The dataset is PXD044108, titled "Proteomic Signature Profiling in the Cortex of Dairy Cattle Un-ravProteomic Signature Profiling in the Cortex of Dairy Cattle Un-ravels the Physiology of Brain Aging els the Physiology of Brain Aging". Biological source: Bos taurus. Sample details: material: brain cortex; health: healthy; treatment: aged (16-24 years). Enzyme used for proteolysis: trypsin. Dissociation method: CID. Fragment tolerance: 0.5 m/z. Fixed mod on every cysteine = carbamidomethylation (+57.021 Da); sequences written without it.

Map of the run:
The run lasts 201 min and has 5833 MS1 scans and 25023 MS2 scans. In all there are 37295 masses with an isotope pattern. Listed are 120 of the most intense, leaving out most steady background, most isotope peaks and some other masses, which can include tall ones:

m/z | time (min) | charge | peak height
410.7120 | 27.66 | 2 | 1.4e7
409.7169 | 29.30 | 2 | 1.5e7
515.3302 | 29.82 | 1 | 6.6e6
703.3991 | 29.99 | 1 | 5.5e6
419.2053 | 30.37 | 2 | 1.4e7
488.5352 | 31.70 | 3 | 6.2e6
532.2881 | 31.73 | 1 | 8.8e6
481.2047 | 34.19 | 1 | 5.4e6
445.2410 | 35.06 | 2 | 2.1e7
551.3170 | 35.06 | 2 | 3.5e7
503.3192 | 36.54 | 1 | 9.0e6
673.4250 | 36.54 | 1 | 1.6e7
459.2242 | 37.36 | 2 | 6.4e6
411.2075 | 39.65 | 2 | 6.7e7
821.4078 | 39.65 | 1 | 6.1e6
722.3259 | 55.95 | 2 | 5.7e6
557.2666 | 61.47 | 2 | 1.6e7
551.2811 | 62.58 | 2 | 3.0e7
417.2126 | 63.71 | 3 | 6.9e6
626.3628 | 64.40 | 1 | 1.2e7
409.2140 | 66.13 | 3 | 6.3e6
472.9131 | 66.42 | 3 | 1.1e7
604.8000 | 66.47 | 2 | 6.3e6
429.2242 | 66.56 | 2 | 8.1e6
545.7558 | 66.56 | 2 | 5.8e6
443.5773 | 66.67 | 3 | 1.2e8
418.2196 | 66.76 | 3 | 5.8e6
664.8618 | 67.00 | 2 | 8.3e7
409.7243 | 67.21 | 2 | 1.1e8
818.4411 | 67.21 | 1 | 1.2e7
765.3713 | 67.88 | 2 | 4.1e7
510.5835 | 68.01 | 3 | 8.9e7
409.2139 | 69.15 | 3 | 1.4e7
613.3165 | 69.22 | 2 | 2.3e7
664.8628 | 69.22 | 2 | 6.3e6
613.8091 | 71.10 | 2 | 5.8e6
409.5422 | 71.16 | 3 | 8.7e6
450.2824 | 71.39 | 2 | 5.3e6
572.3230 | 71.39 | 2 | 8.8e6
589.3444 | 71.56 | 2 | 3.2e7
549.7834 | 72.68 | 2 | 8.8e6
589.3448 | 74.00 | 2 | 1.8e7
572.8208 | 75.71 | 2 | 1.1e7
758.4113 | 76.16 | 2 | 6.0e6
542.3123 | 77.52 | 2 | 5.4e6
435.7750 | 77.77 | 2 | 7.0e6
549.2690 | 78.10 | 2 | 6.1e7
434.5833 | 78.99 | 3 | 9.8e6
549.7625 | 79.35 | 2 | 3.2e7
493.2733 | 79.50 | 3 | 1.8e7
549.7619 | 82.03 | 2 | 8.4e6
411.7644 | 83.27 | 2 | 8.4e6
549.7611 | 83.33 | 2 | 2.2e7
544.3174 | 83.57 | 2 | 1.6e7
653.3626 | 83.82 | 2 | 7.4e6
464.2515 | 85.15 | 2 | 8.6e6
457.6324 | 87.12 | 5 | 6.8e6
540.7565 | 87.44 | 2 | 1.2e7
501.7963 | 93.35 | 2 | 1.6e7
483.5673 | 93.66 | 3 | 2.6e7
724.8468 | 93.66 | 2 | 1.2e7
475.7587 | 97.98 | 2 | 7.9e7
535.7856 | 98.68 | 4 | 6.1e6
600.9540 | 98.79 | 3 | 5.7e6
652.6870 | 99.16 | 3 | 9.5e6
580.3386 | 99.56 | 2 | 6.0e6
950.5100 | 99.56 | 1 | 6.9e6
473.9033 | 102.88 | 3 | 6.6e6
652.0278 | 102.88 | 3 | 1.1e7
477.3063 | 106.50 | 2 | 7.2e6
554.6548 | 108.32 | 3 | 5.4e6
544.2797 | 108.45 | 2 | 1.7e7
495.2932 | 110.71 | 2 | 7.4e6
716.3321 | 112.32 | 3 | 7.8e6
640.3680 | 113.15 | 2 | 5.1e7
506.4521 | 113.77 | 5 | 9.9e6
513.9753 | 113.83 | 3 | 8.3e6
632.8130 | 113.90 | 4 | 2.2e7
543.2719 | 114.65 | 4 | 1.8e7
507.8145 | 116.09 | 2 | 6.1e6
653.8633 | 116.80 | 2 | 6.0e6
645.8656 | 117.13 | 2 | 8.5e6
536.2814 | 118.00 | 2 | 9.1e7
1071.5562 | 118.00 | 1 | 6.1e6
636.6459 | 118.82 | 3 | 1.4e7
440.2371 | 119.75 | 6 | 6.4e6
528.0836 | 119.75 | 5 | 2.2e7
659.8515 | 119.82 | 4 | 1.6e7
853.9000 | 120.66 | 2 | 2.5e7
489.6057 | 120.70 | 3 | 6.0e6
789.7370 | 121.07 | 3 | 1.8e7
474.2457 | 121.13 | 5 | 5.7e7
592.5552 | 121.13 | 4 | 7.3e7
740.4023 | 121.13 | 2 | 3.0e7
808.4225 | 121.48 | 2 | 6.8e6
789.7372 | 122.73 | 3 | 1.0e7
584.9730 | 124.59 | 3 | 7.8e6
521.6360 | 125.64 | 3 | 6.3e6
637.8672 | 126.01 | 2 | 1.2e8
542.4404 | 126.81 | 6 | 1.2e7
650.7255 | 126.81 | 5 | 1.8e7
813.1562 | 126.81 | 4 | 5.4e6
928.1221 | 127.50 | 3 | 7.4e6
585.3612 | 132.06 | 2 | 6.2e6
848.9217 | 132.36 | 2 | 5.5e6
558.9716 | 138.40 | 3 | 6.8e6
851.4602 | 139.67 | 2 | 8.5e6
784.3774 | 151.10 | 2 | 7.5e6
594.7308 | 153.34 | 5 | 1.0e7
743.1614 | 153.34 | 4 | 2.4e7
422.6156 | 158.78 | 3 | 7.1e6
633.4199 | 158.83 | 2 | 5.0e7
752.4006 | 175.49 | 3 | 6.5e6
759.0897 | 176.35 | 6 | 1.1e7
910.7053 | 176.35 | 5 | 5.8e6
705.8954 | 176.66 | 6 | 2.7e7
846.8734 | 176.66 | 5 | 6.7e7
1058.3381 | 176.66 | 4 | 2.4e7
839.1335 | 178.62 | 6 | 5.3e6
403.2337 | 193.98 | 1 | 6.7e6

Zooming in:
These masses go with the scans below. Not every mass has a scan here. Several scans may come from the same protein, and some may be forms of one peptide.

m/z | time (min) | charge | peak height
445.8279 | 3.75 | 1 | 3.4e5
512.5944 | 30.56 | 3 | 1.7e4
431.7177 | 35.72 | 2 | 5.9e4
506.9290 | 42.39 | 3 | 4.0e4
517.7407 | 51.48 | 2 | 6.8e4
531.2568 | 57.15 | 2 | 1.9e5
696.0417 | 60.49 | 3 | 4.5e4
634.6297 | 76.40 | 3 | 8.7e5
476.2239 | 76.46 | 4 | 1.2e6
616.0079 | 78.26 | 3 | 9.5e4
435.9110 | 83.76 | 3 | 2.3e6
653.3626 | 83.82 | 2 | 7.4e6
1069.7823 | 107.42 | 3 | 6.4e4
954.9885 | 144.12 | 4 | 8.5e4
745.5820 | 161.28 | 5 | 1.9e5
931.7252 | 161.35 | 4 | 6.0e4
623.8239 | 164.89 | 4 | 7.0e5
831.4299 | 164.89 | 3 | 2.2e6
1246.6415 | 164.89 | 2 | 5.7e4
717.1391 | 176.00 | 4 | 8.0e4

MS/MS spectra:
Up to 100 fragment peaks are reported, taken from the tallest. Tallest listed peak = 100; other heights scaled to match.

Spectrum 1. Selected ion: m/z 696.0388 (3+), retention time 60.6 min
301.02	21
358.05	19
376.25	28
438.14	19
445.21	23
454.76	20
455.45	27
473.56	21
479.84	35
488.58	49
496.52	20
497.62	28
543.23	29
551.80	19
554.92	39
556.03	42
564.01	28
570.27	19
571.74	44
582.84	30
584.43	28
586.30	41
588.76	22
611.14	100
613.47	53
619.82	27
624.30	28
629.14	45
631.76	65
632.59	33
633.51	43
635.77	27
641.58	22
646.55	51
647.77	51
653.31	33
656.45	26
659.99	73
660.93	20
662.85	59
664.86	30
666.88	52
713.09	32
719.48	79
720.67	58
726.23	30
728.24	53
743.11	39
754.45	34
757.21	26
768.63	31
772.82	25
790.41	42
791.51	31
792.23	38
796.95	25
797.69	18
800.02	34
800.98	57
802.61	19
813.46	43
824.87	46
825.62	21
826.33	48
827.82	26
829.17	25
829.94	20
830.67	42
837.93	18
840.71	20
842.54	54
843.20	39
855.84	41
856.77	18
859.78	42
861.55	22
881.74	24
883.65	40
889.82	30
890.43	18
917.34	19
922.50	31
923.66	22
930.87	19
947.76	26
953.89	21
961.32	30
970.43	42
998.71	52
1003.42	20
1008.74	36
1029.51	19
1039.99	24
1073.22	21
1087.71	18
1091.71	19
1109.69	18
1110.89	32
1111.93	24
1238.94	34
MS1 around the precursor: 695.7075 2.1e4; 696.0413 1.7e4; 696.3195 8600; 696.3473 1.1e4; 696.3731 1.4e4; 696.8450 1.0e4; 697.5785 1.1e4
Fragment assignments: {"y6": 633.51, "y11^2": 588.76, "b8": 824.87, "b10 +SQ": 1039.99, "b11 +A": 1110.89, "b11^2": 556.03, "b12 +Q": 1238.94, "b11 iso1": 1111.93}
Peptide call: KAAAQLLQSQAQQSGAQ[+0.9840]QTK (confidence 45%); alternatively KAAAQLLQSQAQQ[+0.9840]SGAQQTK (confidence 15%); alternatively KAAAQLLQSQAQQSGAQQTK as its M+1 isotope (confidence 10%); alternatively KAAAQ[+0.9840]LLQSQAQQSGAQQTK (confidence 5%)
From: Septin-11 (SEPTIN11, A2VE99), if the peptide is right

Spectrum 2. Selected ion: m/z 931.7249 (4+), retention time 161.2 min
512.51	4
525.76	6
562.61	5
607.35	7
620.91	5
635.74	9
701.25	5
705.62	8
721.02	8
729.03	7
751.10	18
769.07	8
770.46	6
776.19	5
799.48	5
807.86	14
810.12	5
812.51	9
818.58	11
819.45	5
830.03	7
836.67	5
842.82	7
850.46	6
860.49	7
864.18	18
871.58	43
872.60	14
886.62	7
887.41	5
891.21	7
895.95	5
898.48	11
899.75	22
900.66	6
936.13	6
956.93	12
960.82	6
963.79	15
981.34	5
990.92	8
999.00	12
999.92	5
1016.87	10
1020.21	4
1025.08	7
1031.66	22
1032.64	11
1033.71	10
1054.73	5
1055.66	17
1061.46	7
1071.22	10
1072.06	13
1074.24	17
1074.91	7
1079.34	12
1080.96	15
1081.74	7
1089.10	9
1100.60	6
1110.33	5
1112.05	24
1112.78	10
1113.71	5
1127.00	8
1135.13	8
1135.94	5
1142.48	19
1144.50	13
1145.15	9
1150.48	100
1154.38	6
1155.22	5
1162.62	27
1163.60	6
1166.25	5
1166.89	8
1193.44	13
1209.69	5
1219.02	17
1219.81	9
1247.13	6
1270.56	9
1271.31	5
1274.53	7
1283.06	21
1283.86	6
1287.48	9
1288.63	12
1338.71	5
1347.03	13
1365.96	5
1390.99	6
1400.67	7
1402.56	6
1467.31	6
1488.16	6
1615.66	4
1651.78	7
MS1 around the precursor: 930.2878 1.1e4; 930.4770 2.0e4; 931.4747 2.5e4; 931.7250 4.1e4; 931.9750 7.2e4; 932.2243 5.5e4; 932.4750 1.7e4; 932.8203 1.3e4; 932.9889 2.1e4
Fragment assignments: {"y4": 512.51, "y7 +PFD": 871.58, "y8 +C": 1031.66, "y10 +QQ": 1287.48, "y11 +L": 1400.67, "y15^2": 963.79, "y16^2 +A": 999.00, "y17^2 +I": 1055.66, "y27^3": 1074.24, "b11": 1288.63, "b13^2 +LV": 751.10, "b14^2 +L": 807.86, "b15^2 +I": 864.18, "b16^2 +A": 899.75, "b18^2 +FS": 1016.87, "b19^2 +Q": 1080.96, "b21^2 +YL": 1219.02, "b22^2 +Q": 1283.06, "b23^2 +Q": 1347.03, "b23^3": 898.48, "y18^2 or y28^3": 1112.05, "y7 iso1": 872.60, "y8 iso1": 1032.64}
Peptide call: FKDLGEEHFKGLVLIAFSQYLQQCPFDEHVK as its M+1 isotope (confidence 25%)
From: Albumin (ALB, P02769), if the peptide is right

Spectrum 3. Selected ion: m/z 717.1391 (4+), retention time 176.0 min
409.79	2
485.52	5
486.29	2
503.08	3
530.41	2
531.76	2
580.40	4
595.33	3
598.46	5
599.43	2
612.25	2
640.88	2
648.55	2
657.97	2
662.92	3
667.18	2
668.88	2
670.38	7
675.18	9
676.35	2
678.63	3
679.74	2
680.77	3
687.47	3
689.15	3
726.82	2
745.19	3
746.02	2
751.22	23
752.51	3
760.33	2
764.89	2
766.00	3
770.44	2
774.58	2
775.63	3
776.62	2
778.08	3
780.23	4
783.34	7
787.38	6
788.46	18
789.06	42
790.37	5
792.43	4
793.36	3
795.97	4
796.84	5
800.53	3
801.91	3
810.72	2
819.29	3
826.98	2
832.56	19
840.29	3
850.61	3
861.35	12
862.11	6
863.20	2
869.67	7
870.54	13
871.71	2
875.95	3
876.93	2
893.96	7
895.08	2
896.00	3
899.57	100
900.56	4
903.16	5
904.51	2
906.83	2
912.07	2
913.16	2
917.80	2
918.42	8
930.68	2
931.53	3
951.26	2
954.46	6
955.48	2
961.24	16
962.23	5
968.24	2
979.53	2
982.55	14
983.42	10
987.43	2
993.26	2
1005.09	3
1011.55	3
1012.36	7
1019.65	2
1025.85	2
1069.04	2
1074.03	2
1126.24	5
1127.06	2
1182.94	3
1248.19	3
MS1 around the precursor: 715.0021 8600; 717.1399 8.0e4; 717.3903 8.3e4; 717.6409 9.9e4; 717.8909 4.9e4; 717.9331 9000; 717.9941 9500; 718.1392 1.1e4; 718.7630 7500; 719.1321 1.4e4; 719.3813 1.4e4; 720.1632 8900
Fragment assignments: none made
Peptide call: none found

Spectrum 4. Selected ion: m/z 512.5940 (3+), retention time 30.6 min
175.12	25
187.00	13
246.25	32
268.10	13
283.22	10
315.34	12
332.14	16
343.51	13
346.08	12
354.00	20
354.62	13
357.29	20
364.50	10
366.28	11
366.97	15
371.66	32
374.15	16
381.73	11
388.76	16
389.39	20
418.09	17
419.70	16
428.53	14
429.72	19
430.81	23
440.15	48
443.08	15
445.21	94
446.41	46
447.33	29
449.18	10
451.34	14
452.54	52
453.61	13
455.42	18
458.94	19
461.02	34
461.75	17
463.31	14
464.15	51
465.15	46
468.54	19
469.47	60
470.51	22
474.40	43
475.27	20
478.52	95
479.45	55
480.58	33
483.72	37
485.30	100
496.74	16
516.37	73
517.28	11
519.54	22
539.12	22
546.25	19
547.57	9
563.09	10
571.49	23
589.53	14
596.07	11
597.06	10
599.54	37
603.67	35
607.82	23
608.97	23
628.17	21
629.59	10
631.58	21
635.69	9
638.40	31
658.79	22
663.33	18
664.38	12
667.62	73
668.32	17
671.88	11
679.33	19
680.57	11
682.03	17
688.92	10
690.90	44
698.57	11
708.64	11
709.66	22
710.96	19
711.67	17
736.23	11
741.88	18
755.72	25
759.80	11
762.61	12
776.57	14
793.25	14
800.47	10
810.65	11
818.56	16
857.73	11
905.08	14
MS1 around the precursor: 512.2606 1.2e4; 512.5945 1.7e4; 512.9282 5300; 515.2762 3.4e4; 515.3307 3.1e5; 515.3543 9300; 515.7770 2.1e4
Fragment assignments: {"y1 +R": 175.12, "y2 +A": 246.25, "y3 +Q": 374.15, "y4 +A": 445.21, "y5 +A": 516.37, "y6 +M[+15.9949]": 663.33, "y7 +L": 776.57, "y7^2": 388.76, "y11^2": 603.67, "y12^2 +K": 667.62, "y13^2 +S": 710.96, "y5 iso1": 517.28}
Peptide call: NSKKEGDLM[+15.9949]AAQAR as its M+1 isotope (confidence 90%); alternatively N[+0.9840]SKKEGDLM[+15.9949]AAQAR (confidence 10%)
The 1 Da shift has two readings: isotope or deamidation.
From: Prelamin-A/C (LMNA, A0AAA9SIS5)

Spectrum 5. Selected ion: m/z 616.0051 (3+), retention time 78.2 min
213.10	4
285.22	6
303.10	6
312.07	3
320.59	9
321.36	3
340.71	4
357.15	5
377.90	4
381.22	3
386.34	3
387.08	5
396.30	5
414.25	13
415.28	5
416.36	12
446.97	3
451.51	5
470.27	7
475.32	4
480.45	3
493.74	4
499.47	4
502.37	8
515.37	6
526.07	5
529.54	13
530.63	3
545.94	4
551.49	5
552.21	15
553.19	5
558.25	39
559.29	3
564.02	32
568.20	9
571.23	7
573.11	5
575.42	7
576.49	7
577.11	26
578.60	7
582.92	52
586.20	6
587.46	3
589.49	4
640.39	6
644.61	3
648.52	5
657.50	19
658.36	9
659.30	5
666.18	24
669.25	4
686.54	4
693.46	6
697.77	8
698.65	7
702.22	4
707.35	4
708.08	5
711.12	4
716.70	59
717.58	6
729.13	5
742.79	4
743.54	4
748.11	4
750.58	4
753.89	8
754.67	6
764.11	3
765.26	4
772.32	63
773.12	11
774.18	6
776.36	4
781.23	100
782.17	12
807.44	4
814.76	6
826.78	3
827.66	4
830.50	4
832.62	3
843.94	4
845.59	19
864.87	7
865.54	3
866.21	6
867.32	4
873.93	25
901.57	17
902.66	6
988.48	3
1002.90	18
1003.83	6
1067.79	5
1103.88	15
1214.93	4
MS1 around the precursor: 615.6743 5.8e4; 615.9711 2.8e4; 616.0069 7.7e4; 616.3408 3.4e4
Fragment assignments: {"y3 +LKR": 416.36, "y4 +I": 529.54, "y5 +Q": 657.50, "y7 +ED": 901.57, "y9 +TT": 1103.88, "y11^2 +VQ[+0.9840]": 666.18, "y13^2 +ET": 781.23, "y14^2 +K": 845.59, "y14^3": 564.02, "y15^2 +G": 873.93, "b4": 414.25, "b5 +T": 515.37, "b15^3": 558.25, "y9^2 or b15-H2O^3": 552.21, "b14^2 or y6": 772.32, "b4 iso1": 415.28, "y4 iso1": 530.63, "y5 iso1": 658.36, "y7 iso1": 902.66}
Peptide call: VGKETVQ[+0.9840]TTEDQILKR (confidence 95%)
From: Vinculin (VCL, A0ABI0NNT6)

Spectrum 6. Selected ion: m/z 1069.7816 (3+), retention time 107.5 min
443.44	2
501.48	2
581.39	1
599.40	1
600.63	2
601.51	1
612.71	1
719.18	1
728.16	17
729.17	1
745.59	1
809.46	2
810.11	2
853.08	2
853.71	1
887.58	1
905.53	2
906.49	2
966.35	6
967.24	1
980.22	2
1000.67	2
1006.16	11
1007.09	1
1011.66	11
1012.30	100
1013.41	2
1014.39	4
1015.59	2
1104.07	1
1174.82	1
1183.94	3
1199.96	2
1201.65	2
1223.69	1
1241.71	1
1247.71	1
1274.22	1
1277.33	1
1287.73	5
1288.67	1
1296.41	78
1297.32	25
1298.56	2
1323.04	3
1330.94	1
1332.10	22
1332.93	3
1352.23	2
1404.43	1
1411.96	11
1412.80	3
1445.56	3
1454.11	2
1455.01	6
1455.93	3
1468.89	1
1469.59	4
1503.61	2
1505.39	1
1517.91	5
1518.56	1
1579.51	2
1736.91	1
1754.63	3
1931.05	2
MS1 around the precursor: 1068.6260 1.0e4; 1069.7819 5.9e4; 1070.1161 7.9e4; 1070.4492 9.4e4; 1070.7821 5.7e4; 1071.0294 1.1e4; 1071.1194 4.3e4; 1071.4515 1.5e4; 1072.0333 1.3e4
Fragment assignments: {"y9^2": 600.63, "y12^2 +PSA": 728.16, "y16": 1931.05, "y16^2": 966.35, "y21^2": 1296.41, "y23^2 +CA": 1411.96, "y25^3 +PN": 1011.66, "y25-H2O^3 or y25-NH3^3": 1006.16}
Peptide call: SSPNCAPECNCPESYPSAMYCDELKLK (confidence 90%)
From: Lumican (LUM, Q05443)

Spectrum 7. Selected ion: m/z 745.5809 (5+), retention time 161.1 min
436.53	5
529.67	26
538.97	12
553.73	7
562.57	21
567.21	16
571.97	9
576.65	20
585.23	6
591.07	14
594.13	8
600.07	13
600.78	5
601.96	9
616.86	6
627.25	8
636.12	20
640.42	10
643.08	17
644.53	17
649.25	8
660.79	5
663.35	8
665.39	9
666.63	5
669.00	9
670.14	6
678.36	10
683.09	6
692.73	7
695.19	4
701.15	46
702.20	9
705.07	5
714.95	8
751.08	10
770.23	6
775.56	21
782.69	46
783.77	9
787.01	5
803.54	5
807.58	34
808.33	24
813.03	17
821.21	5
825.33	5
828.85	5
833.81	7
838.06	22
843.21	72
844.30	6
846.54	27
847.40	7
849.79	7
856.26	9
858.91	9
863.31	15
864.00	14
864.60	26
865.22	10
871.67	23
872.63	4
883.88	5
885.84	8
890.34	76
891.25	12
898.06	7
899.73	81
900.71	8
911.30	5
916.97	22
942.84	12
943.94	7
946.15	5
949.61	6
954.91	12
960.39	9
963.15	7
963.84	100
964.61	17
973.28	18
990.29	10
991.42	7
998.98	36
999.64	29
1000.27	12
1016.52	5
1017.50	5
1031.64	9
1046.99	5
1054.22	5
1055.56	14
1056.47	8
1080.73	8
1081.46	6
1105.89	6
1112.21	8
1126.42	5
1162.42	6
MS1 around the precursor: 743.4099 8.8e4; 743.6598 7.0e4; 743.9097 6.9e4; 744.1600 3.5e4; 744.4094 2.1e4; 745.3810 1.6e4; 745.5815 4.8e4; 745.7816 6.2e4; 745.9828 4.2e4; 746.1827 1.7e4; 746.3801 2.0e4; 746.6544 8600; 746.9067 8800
Fragment assignments: {"y5": 627.25, "y8 +CPF": 1031.64, "y12^2": 782.69, "y13^2 +Q": 846.54, "y15^2 +FS": 963.84, "y16^2 +A": 998.98, "y17^2 +I": 1055.56, "b13^2": 751.08, "b14^2 +L": 807.58, "b15^2 +I": 864.00, "b16^2 +A": 899.73, "b17^2 +F": 973.28, "b19^2 +SQ": 1080.73, "y11^2 or b12^2": 701.15, "y14^2 or b16-H2O^2": 890.34}
Peptide call: FKDLGEEHFKGLVLIAFSQYLQQCPFDEHVK as its M+1 isotope (confidence 75%); alternatively FKDLGEEHFKGLVLIAFSQYLQQ[+0.9840]CPFDEHVK (confidence 5%)
The 1 Da shift has two readings: isotope or deamidation.
From: Albumin (ALB, P02769), if the peptide is right

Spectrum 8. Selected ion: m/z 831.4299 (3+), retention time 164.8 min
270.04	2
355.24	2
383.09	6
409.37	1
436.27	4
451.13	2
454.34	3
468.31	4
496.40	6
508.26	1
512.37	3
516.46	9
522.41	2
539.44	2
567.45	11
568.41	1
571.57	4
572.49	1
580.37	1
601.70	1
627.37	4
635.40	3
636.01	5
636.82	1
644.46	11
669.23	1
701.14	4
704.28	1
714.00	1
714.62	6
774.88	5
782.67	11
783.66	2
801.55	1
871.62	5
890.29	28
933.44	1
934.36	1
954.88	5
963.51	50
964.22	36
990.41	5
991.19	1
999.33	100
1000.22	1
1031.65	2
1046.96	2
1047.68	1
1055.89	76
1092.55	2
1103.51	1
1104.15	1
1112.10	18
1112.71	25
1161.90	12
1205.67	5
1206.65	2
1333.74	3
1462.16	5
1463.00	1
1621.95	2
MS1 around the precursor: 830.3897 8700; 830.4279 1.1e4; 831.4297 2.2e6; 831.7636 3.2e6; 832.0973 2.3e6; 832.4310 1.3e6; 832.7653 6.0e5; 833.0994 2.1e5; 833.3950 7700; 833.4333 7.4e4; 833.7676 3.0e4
Fragment assignments: {"y4": 512.37, "y5 +D": 627.37, "y7 +PF": 871.62, "y7^2": 436.27, "y8 +C": 1031.65, "y8^2": 516.46, "y10^2 +QQ": 644.46, "y11^2 +L": 701.14, "y12^2 +Y": 782.67, "y14^2 +SQ": 890.29, "y15^2 +F": 963.51, "y16^2 +A": 999.33, "y18^2 +LI": 1112.10, "y19^2 +V": 1161.90, "y19^3": 774.88, "b3 +GLV": 270.04, "b5 +LI": 496.40, "b6 +A": 567.45, "b7 +F": 714.62, "b10 +SQY": 1092.55, "b11 +L": 1205.67, "b12 +Q": 1333.74, "b14 +QC": 1621.95, "y10-H2O^2": 635.40, "y17^2 or b18^2": 1055.89, "b6 iso1": 568.41, "b11 iso1": 1206.65}
Peptide call: GLVLIAFSQYLQQCPFDEHVK (confidence 99%)
From: Albumin (ALB, P02769)

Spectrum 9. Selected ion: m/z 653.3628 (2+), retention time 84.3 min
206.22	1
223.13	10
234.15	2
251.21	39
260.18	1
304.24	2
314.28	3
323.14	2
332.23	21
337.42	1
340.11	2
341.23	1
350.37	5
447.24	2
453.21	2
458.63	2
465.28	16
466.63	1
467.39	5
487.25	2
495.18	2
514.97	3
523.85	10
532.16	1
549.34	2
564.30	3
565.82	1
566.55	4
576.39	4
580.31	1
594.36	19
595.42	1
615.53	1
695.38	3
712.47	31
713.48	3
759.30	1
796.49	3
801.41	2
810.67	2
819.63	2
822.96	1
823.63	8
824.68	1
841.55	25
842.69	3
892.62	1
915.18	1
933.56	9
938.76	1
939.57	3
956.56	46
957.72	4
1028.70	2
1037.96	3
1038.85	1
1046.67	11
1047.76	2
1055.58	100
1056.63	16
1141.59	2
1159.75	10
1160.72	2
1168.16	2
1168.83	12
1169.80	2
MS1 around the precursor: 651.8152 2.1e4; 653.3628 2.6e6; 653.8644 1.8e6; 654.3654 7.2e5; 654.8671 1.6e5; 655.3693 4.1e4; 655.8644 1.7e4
Fragment assignments: {"y4": 487.25, "y6 +PQ": 712.47, "y7 +E": 841.55, "y8 +D": 956.56, "y9 +V": 1055.58, "y10 +L": 1168.83, "b2 +HL": 251.21, "b3 +V": 350.37, "b4 +D": 465.28, "b5 +E": 594.36, "b7 +PQ": 819.63, "b8 +N": 933.56, "b8^2": 467.39, "b9 +L": 1046.67, "b9^2": 523.85, "b10 +I": 1159.75, "y6-NH3": 695.38, "y7-H2O": 823.63, "y8-NH3": 939.57, "b2-NH3": 234.15, "b3-H2O": 332.23, "b5-H2O": 576.39, "b10-H2O": 1141.59, "a2": 223.13, "b5 iso1": 595.42, "y6 iso1": 713.48, "y7-H2O iso1": 824.68, "y7 iso1": 842.69, "y8 iso1": 957.72, "b9 iso1": 1047.76, "y9 iso1": 1056.63, "b10 iso1": 1160.72, "y10 iso1": 1169.80}
Peptide call: HLVDEPQNLIK (confidence 99%)
From: Albumin (ALB, P02769)

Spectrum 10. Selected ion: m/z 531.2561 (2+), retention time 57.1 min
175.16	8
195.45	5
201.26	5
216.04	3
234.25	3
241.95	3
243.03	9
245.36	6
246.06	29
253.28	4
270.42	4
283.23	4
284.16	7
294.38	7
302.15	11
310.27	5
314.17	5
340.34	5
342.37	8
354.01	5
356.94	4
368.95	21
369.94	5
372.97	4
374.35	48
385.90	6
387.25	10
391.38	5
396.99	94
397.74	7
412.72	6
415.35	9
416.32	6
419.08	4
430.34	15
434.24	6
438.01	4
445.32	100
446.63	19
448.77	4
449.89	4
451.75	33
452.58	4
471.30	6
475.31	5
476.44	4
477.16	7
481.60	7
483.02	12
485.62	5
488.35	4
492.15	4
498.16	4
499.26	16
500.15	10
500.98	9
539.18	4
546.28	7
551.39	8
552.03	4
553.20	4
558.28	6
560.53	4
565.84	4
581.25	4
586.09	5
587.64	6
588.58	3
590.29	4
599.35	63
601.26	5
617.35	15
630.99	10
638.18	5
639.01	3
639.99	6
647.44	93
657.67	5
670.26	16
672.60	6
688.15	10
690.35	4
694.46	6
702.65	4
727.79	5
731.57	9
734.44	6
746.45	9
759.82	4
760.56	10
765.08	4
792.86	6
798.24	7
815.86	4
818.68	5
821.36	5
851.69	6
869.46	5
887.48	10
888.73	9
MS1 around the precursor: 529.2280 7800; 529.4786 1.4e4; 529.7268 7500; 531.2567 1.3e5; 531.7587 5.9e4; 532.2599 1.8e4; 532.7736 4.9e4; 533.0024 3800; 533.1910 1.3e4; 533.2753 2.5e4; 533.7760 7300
Fragment assignments: {"y1 +R": 175.16, "y3 +QA": 374.35, "y4 +A": 445.32, "y6 +MA": 647.44, "y7 +L": 760.56, "b3 +EGD": 302.15, "b4 +L": 415.35, "b5 +M": 546.28, "b6 +A": 617.35, "b9 +AQA": 887.48, "y5-NH3": 499.26, "b3-H2O": 284.16, "b6-H2O": 599.35, "b9-H2O": 869.46, "a4": 387.25}
Peptide call: EGDLMAAQAR (confidence 99%)
From: Prelamin-A/C (LMNA, A0AAA9SIS5)

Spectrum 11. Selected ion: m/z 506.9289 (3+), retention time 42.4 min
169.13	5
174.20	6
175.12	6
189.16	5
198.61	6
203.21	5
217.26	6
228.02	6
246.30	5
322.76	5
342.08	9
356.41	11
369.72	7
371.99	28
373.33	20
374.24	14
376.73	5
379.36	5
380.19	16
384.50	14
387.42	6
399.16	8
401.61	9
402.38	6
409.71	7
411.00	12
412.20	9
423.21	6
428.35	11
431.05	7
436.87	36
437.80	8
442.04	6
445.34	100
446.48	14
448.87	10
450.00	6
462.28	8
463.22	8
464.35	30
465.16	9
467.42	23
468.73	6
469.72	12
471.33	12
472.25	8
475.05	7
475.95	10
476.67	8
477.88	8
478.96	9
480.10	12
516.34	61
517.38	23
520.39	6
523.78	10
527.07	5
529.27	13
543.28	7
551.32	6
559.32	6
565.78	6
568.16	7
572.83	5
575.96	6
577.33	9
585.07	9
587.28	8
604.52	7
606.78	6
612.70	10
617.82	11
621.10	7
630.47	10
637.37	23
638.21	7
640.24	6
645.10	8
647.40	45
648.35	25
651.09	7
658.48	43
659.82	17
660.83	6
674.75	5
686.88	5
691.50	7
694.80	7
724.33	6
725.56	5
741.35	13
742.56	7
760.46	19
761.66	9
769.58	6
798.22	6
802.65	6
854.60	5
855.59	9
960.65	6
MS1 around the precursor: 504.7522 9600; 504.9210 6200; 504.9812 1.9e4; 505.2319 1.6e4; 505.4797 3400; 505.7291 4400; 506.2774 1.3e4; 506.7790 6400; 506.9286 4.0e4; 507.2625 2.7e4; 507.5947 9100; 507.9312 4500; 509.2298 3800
Compared with scan 10, this peptide measures about 457.27 Da heavier. Shared peaks include scan 10's y3, y4, y6 and y7.
Fragment assignments: {"y2 +AR": 246.30, "y3 +Q": 374.24, "y4 +A": 445.34, "y5 +A": 516.34, "y6 +M": 647.40, "y7 +L": 760.46, "b5": 587.28, "b7^2 +GD": 380.19, "b8^2 +L": 436.87, "b12^2": 637.37, "a2": 174.20, "y4 iso1": 446.48, "y5 iso1": 517.38, "y6 iso1": 648.35}
Peptide call: NSKKEGDLMAAQAR (confidence 99%)
From: Prelamin-A/C (LMNA, A0AAA9SIS5)

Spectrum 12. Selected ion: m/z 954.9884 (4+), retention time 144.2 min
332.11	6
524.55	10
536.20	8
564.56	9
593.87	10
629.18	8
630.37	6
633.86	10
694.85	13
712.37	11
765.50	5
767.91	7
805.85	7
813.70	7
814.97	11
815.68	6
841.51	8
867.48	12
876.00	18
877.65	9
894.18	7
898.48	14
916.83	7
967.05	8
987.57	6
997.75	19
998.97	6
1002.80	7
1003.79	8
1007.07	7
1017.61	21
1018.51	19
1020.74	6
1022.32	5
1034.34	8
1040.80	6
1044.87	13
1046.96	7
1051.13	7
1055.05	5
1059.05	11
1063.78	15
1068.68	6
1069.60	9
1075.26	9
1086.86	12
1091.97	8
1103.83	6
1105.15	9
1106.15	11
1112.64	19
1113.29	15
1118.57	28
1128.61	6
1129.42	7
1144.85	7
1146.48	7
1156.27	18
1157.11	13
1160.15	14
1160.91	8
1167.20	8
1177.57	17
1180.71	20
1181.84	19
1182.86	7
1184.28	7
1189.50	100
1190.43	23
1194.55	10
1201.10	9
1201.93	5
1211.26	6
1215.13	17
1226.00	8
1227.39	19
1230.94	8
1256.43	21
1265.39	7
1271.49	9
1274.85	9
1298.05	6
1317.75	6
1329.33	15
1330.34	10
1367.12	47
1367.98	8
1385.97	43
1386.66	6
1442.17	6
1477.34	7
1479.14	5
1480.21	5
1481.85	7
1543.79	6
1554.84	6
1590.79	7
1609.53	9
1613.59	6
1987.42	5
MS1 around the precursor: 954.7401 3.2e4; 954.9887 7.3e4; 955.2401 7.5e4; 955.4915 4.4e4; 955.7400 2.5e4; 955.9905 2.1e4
Fragment assignments: {"y7": 813.70, "y9 +GF": 1017.61, "y10 +Y": 1180.71, "y12 +GE": 1367.12, "y20^2": 1201.10, "y21^2 +Q": 1265.39, "y22^2 +K": 1329.33, "y23^2 +I": 1385.97, "y24^2 +L": 1442.17, "y27^3 +PQN": 1075.26, "y30^3 +VDE": 1189.50, "y31^3 +L": 1227.39, "b13^2": 765.50, "b16^2 +CDQ": 967.05, "b17^2 +F": 1040.80, "b18^2 +E": 1105.15, "b20^2 +KL": 1226.00, "b26^3": 1044.87, "y17-H2O^2": 997.75, "y18-H2O^2": 1055.05, "b19-H2O^2": 1160.15, "y12 iso1": 1367.98}
Peptide call: HLVDEPQNLIKQNCDQFEKLGEYGFQNALIVR as its M+1 isotope (confidence 85%)
From: Albumin (ALB, P02769)

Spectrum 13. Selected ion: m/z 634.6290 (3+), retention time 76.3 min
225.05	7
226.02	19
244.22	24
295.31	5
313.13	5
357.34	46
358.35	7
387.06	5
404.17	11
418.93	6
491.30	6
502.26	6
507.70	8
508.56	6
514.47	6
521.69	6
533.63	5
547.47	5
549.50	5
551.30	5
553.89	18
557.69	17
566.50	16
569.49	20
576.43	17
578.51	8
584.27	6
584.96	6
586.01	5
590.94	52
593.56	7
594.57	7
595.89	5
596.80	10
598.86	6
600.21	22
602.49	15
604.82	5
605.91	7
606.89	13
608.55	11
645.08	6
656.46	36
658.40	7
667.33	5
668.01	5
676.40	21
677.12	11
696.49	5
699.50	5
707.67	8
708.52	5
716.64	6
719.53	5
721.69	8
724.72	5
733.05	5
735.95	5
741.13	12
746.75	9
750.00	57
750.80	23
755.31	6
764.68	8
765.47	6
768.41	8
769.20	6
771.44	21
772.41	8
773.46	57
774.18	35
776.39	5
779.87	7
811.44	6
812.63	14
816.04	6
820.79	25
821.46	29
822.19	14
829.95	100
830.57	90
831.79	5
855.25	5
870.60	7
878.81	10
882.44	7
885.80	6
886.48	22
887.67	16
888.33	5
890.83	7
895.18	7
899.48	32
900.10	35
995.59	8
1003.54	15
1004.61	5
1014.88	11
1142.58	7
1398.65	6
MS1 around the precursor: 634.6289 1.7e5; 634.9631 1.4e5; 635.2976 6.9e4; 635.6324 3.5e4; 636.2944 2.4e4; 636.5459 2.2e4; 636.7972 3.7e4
Fragment assignments: {"y3 +LPK": 357.34, "y5 +PD": 569.49, "y6 +S": 656.46, "y7 +D": 771.44, "y8 +D": 886.48, "y9^2 +K": 507.70, "y10^2 +H": 576.43, "y12^2 +LS": 676.40, "y13^2 +F": 750.00, "y15^3 +EC": 596.80, "b3 +NEC": 404.17, "b4 +F": 551.30, "b9^2": 566.50, "b13^2": 773.46, "b15^2 +LP": 878.81, "y13-H2O^2": 741.13, "y2 or b2": 244.22, "y14^3 or b14^3": 553.89, "y14^2 or b14^2": 829.95, "y3 iso1": 358.35, "y7 iso1": 772.41, "y8 iso1": 887.67}
Peptide call: NECFLSHKDDSPDLPK (confidence 99%)
From: Albumin (ALB, P02769)

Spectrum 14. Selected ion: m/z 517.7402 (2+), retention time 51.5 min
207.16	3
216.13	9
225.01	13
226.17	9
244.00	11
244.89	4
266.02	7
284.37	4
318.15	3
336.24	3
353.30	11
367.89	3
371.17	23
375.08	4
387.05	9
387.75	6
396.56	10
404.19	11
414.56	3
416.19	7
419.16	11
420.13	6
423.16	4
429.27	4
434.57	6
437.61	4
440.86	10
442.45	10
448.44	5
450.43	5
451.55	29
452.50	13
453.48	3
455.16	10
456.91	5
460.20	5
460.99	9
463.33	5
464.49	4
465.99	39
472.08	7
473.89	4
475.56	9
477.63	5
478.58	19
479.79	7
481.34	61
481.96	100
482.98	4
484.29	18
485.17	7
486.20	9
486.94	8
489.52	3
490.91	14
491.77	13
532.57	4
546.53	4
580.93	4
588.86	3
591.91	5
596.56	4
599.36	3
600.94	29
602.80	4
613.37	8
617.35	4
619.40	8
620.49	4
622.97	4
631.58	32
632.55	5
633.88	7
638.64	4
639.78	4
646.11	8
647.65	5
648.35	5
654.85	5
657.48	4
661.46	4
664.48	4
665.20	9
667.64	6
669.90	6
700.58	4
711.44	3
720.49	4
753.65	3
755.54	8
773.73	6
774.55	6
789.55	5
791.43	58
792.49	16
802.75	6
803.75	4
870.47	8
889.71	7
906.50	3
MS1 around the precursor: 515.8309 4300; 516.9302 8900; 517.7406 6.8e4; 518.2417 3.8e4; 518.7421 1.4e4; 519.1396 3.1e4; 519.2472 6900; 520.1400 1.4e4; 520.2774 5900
Fragment assignments: {"y3 +SHK": 371.17, "y4 +L": 484.29, "y5 +F": 631.58, "y6 +C": 791.43, "y6^2": 396.56, "y7^2 +E": 460.99, "b2 +NE": 244.00, "b3 +C": 404.19, "y3-H2O": 353.30, "y5-H2O": 613.37, "b3-NH3": 387.05, "b7-H2O": 870.47, "a2": 216.13, "y4 iso1": 485.17, "y5 iso1": 632.55, "y6 iso1": 792.49}
Peptide call: NECFLSHK (confidence 90%)
From: Albumin (ALB, P02769)

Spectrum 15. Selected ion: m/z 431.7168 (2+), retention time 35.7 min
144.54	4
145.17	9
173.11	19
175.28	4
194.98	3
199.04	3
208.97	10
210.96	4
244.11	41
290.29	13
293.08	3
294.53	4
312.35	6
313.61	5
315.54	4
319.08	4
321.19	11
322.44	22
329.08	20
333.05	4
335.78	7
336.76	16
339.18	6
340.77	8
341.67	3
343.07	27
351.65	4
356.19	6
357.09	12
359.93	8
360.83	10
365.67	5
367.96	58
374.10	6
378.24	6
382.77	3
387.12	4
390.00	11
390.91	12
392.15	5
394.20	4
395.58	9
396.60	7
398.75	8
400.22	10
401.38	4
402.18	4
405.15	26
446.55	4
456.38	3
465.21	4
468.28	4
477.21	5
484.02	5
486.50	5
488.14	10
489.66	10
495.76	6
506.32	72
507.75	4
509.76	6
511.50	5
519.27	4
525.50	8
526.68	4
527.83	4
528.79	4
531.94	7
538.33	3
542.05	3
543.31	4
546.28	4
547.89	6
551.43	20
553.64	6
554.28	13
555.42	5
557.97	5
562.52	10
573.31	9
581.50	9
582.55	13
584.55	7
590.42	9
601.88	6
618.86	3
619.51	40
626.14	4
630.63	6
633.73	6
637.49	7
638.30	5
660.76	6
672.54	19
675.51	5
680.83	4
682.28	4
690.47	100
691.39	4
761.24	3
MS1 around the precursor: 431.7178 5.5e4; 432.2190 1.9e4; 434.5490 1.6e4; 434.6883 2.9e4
Fragment assignments: {"y1 +R": 175.28, "y2 +D": 290.29, "y3 +D": 405.15, "y4 +T": 506.32, "y5 +L": 619.51, "y6 +A": 690.47, "b2 +TA": 173.11, "b3 +A": 244.11, "b4 +L": 357.09, "b6 +TD": 573.31, "a2": 145.17, "y6 iso1": 691.39}
Peptide call: TAALTDDR (confidence 99%)
From: Uncharacterized protein (LOC100337390, A0AAA9RZT1)

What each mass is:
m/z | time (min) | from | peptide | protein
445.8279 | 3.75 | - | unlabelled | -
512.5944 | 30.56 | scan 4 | NSKKEGDLM[+15.9949]AAQAR as its M+1 isotope | LMNA
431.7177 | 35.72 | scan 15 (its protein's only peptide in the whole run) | TAALTDDR | Uncharacterized protein (A0AAA9RZT1) (rests on one peptide)
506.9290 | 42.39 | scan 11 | NSKKEGDLMAAQAR | LMNA
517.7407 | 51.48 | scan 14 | NECFLSHK | ALB
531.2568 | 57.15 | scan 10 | EGDLMAAQAR | LMNA
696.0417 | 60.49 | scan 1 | KAAAQLLQSQAQQSGAQ[+0.9840]QTK (only a guess) | SEPTIN11, if the peptide is right
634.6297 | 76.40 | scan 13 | NECFLSHKDDSPDLPK | ALB
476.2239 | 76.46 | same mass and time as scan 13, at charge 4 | NECFLSHKDDSPDLPK | ALB
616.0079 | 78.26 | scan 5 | VGKETVQ[+0.9840]TTEDQILKR | VCL
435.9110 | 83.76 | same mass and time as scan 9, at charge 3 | HLVDEPQNLIK | ALB
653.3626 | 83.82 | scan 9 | HLVDEPQNLIK | ALB
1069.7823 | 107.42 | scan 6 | SSPNCAPECNCPESYPSAMYCDELKLK | LUM
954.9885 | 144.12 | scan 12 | HLVDEPQNLIKQNCDQFEKLGEYGFQNALIVR as its M+1 isotope | ALB
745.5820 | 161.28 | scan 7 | FKDLGEEHFKGLVLIAFSQYLQQCPFDEHVK as its M+1 isotope (uncertain) | ALB, if the peptide is right
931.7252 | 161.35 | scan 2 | FKDLGEEHFKGLVLIAFSQYLQQCPFDEHVK as its M+1 isotope (only a guess) | ALB, if the peptide is right
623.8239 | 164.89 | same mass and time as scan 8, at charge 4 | GLVLIAFSQYLQQCPFDEHVK | ALB
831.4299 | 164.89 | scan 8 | GLVLIAFSQYLQQCPFDEHVK | ALB
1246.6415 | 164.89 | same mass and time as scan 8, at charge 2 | GLVLIAFSQYLQQCPFDEHVK | ALB
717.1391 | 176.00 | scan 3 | unlabelled | -

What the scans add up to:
- Scans 4, 10 and 11: 2 peptides of Prelamin-A/C (LMNA, A0AAA9SIS5). These scans cover residues 120-133 of its 716 residues.
- Scans 8, 9, 12, 13 and 14: 5 peptides of Albumin (ALB, P02769). These scans cover residues 45-65, 123-138 and 402-433 of its 607 residues. Scans 2 and 7 may belong here too.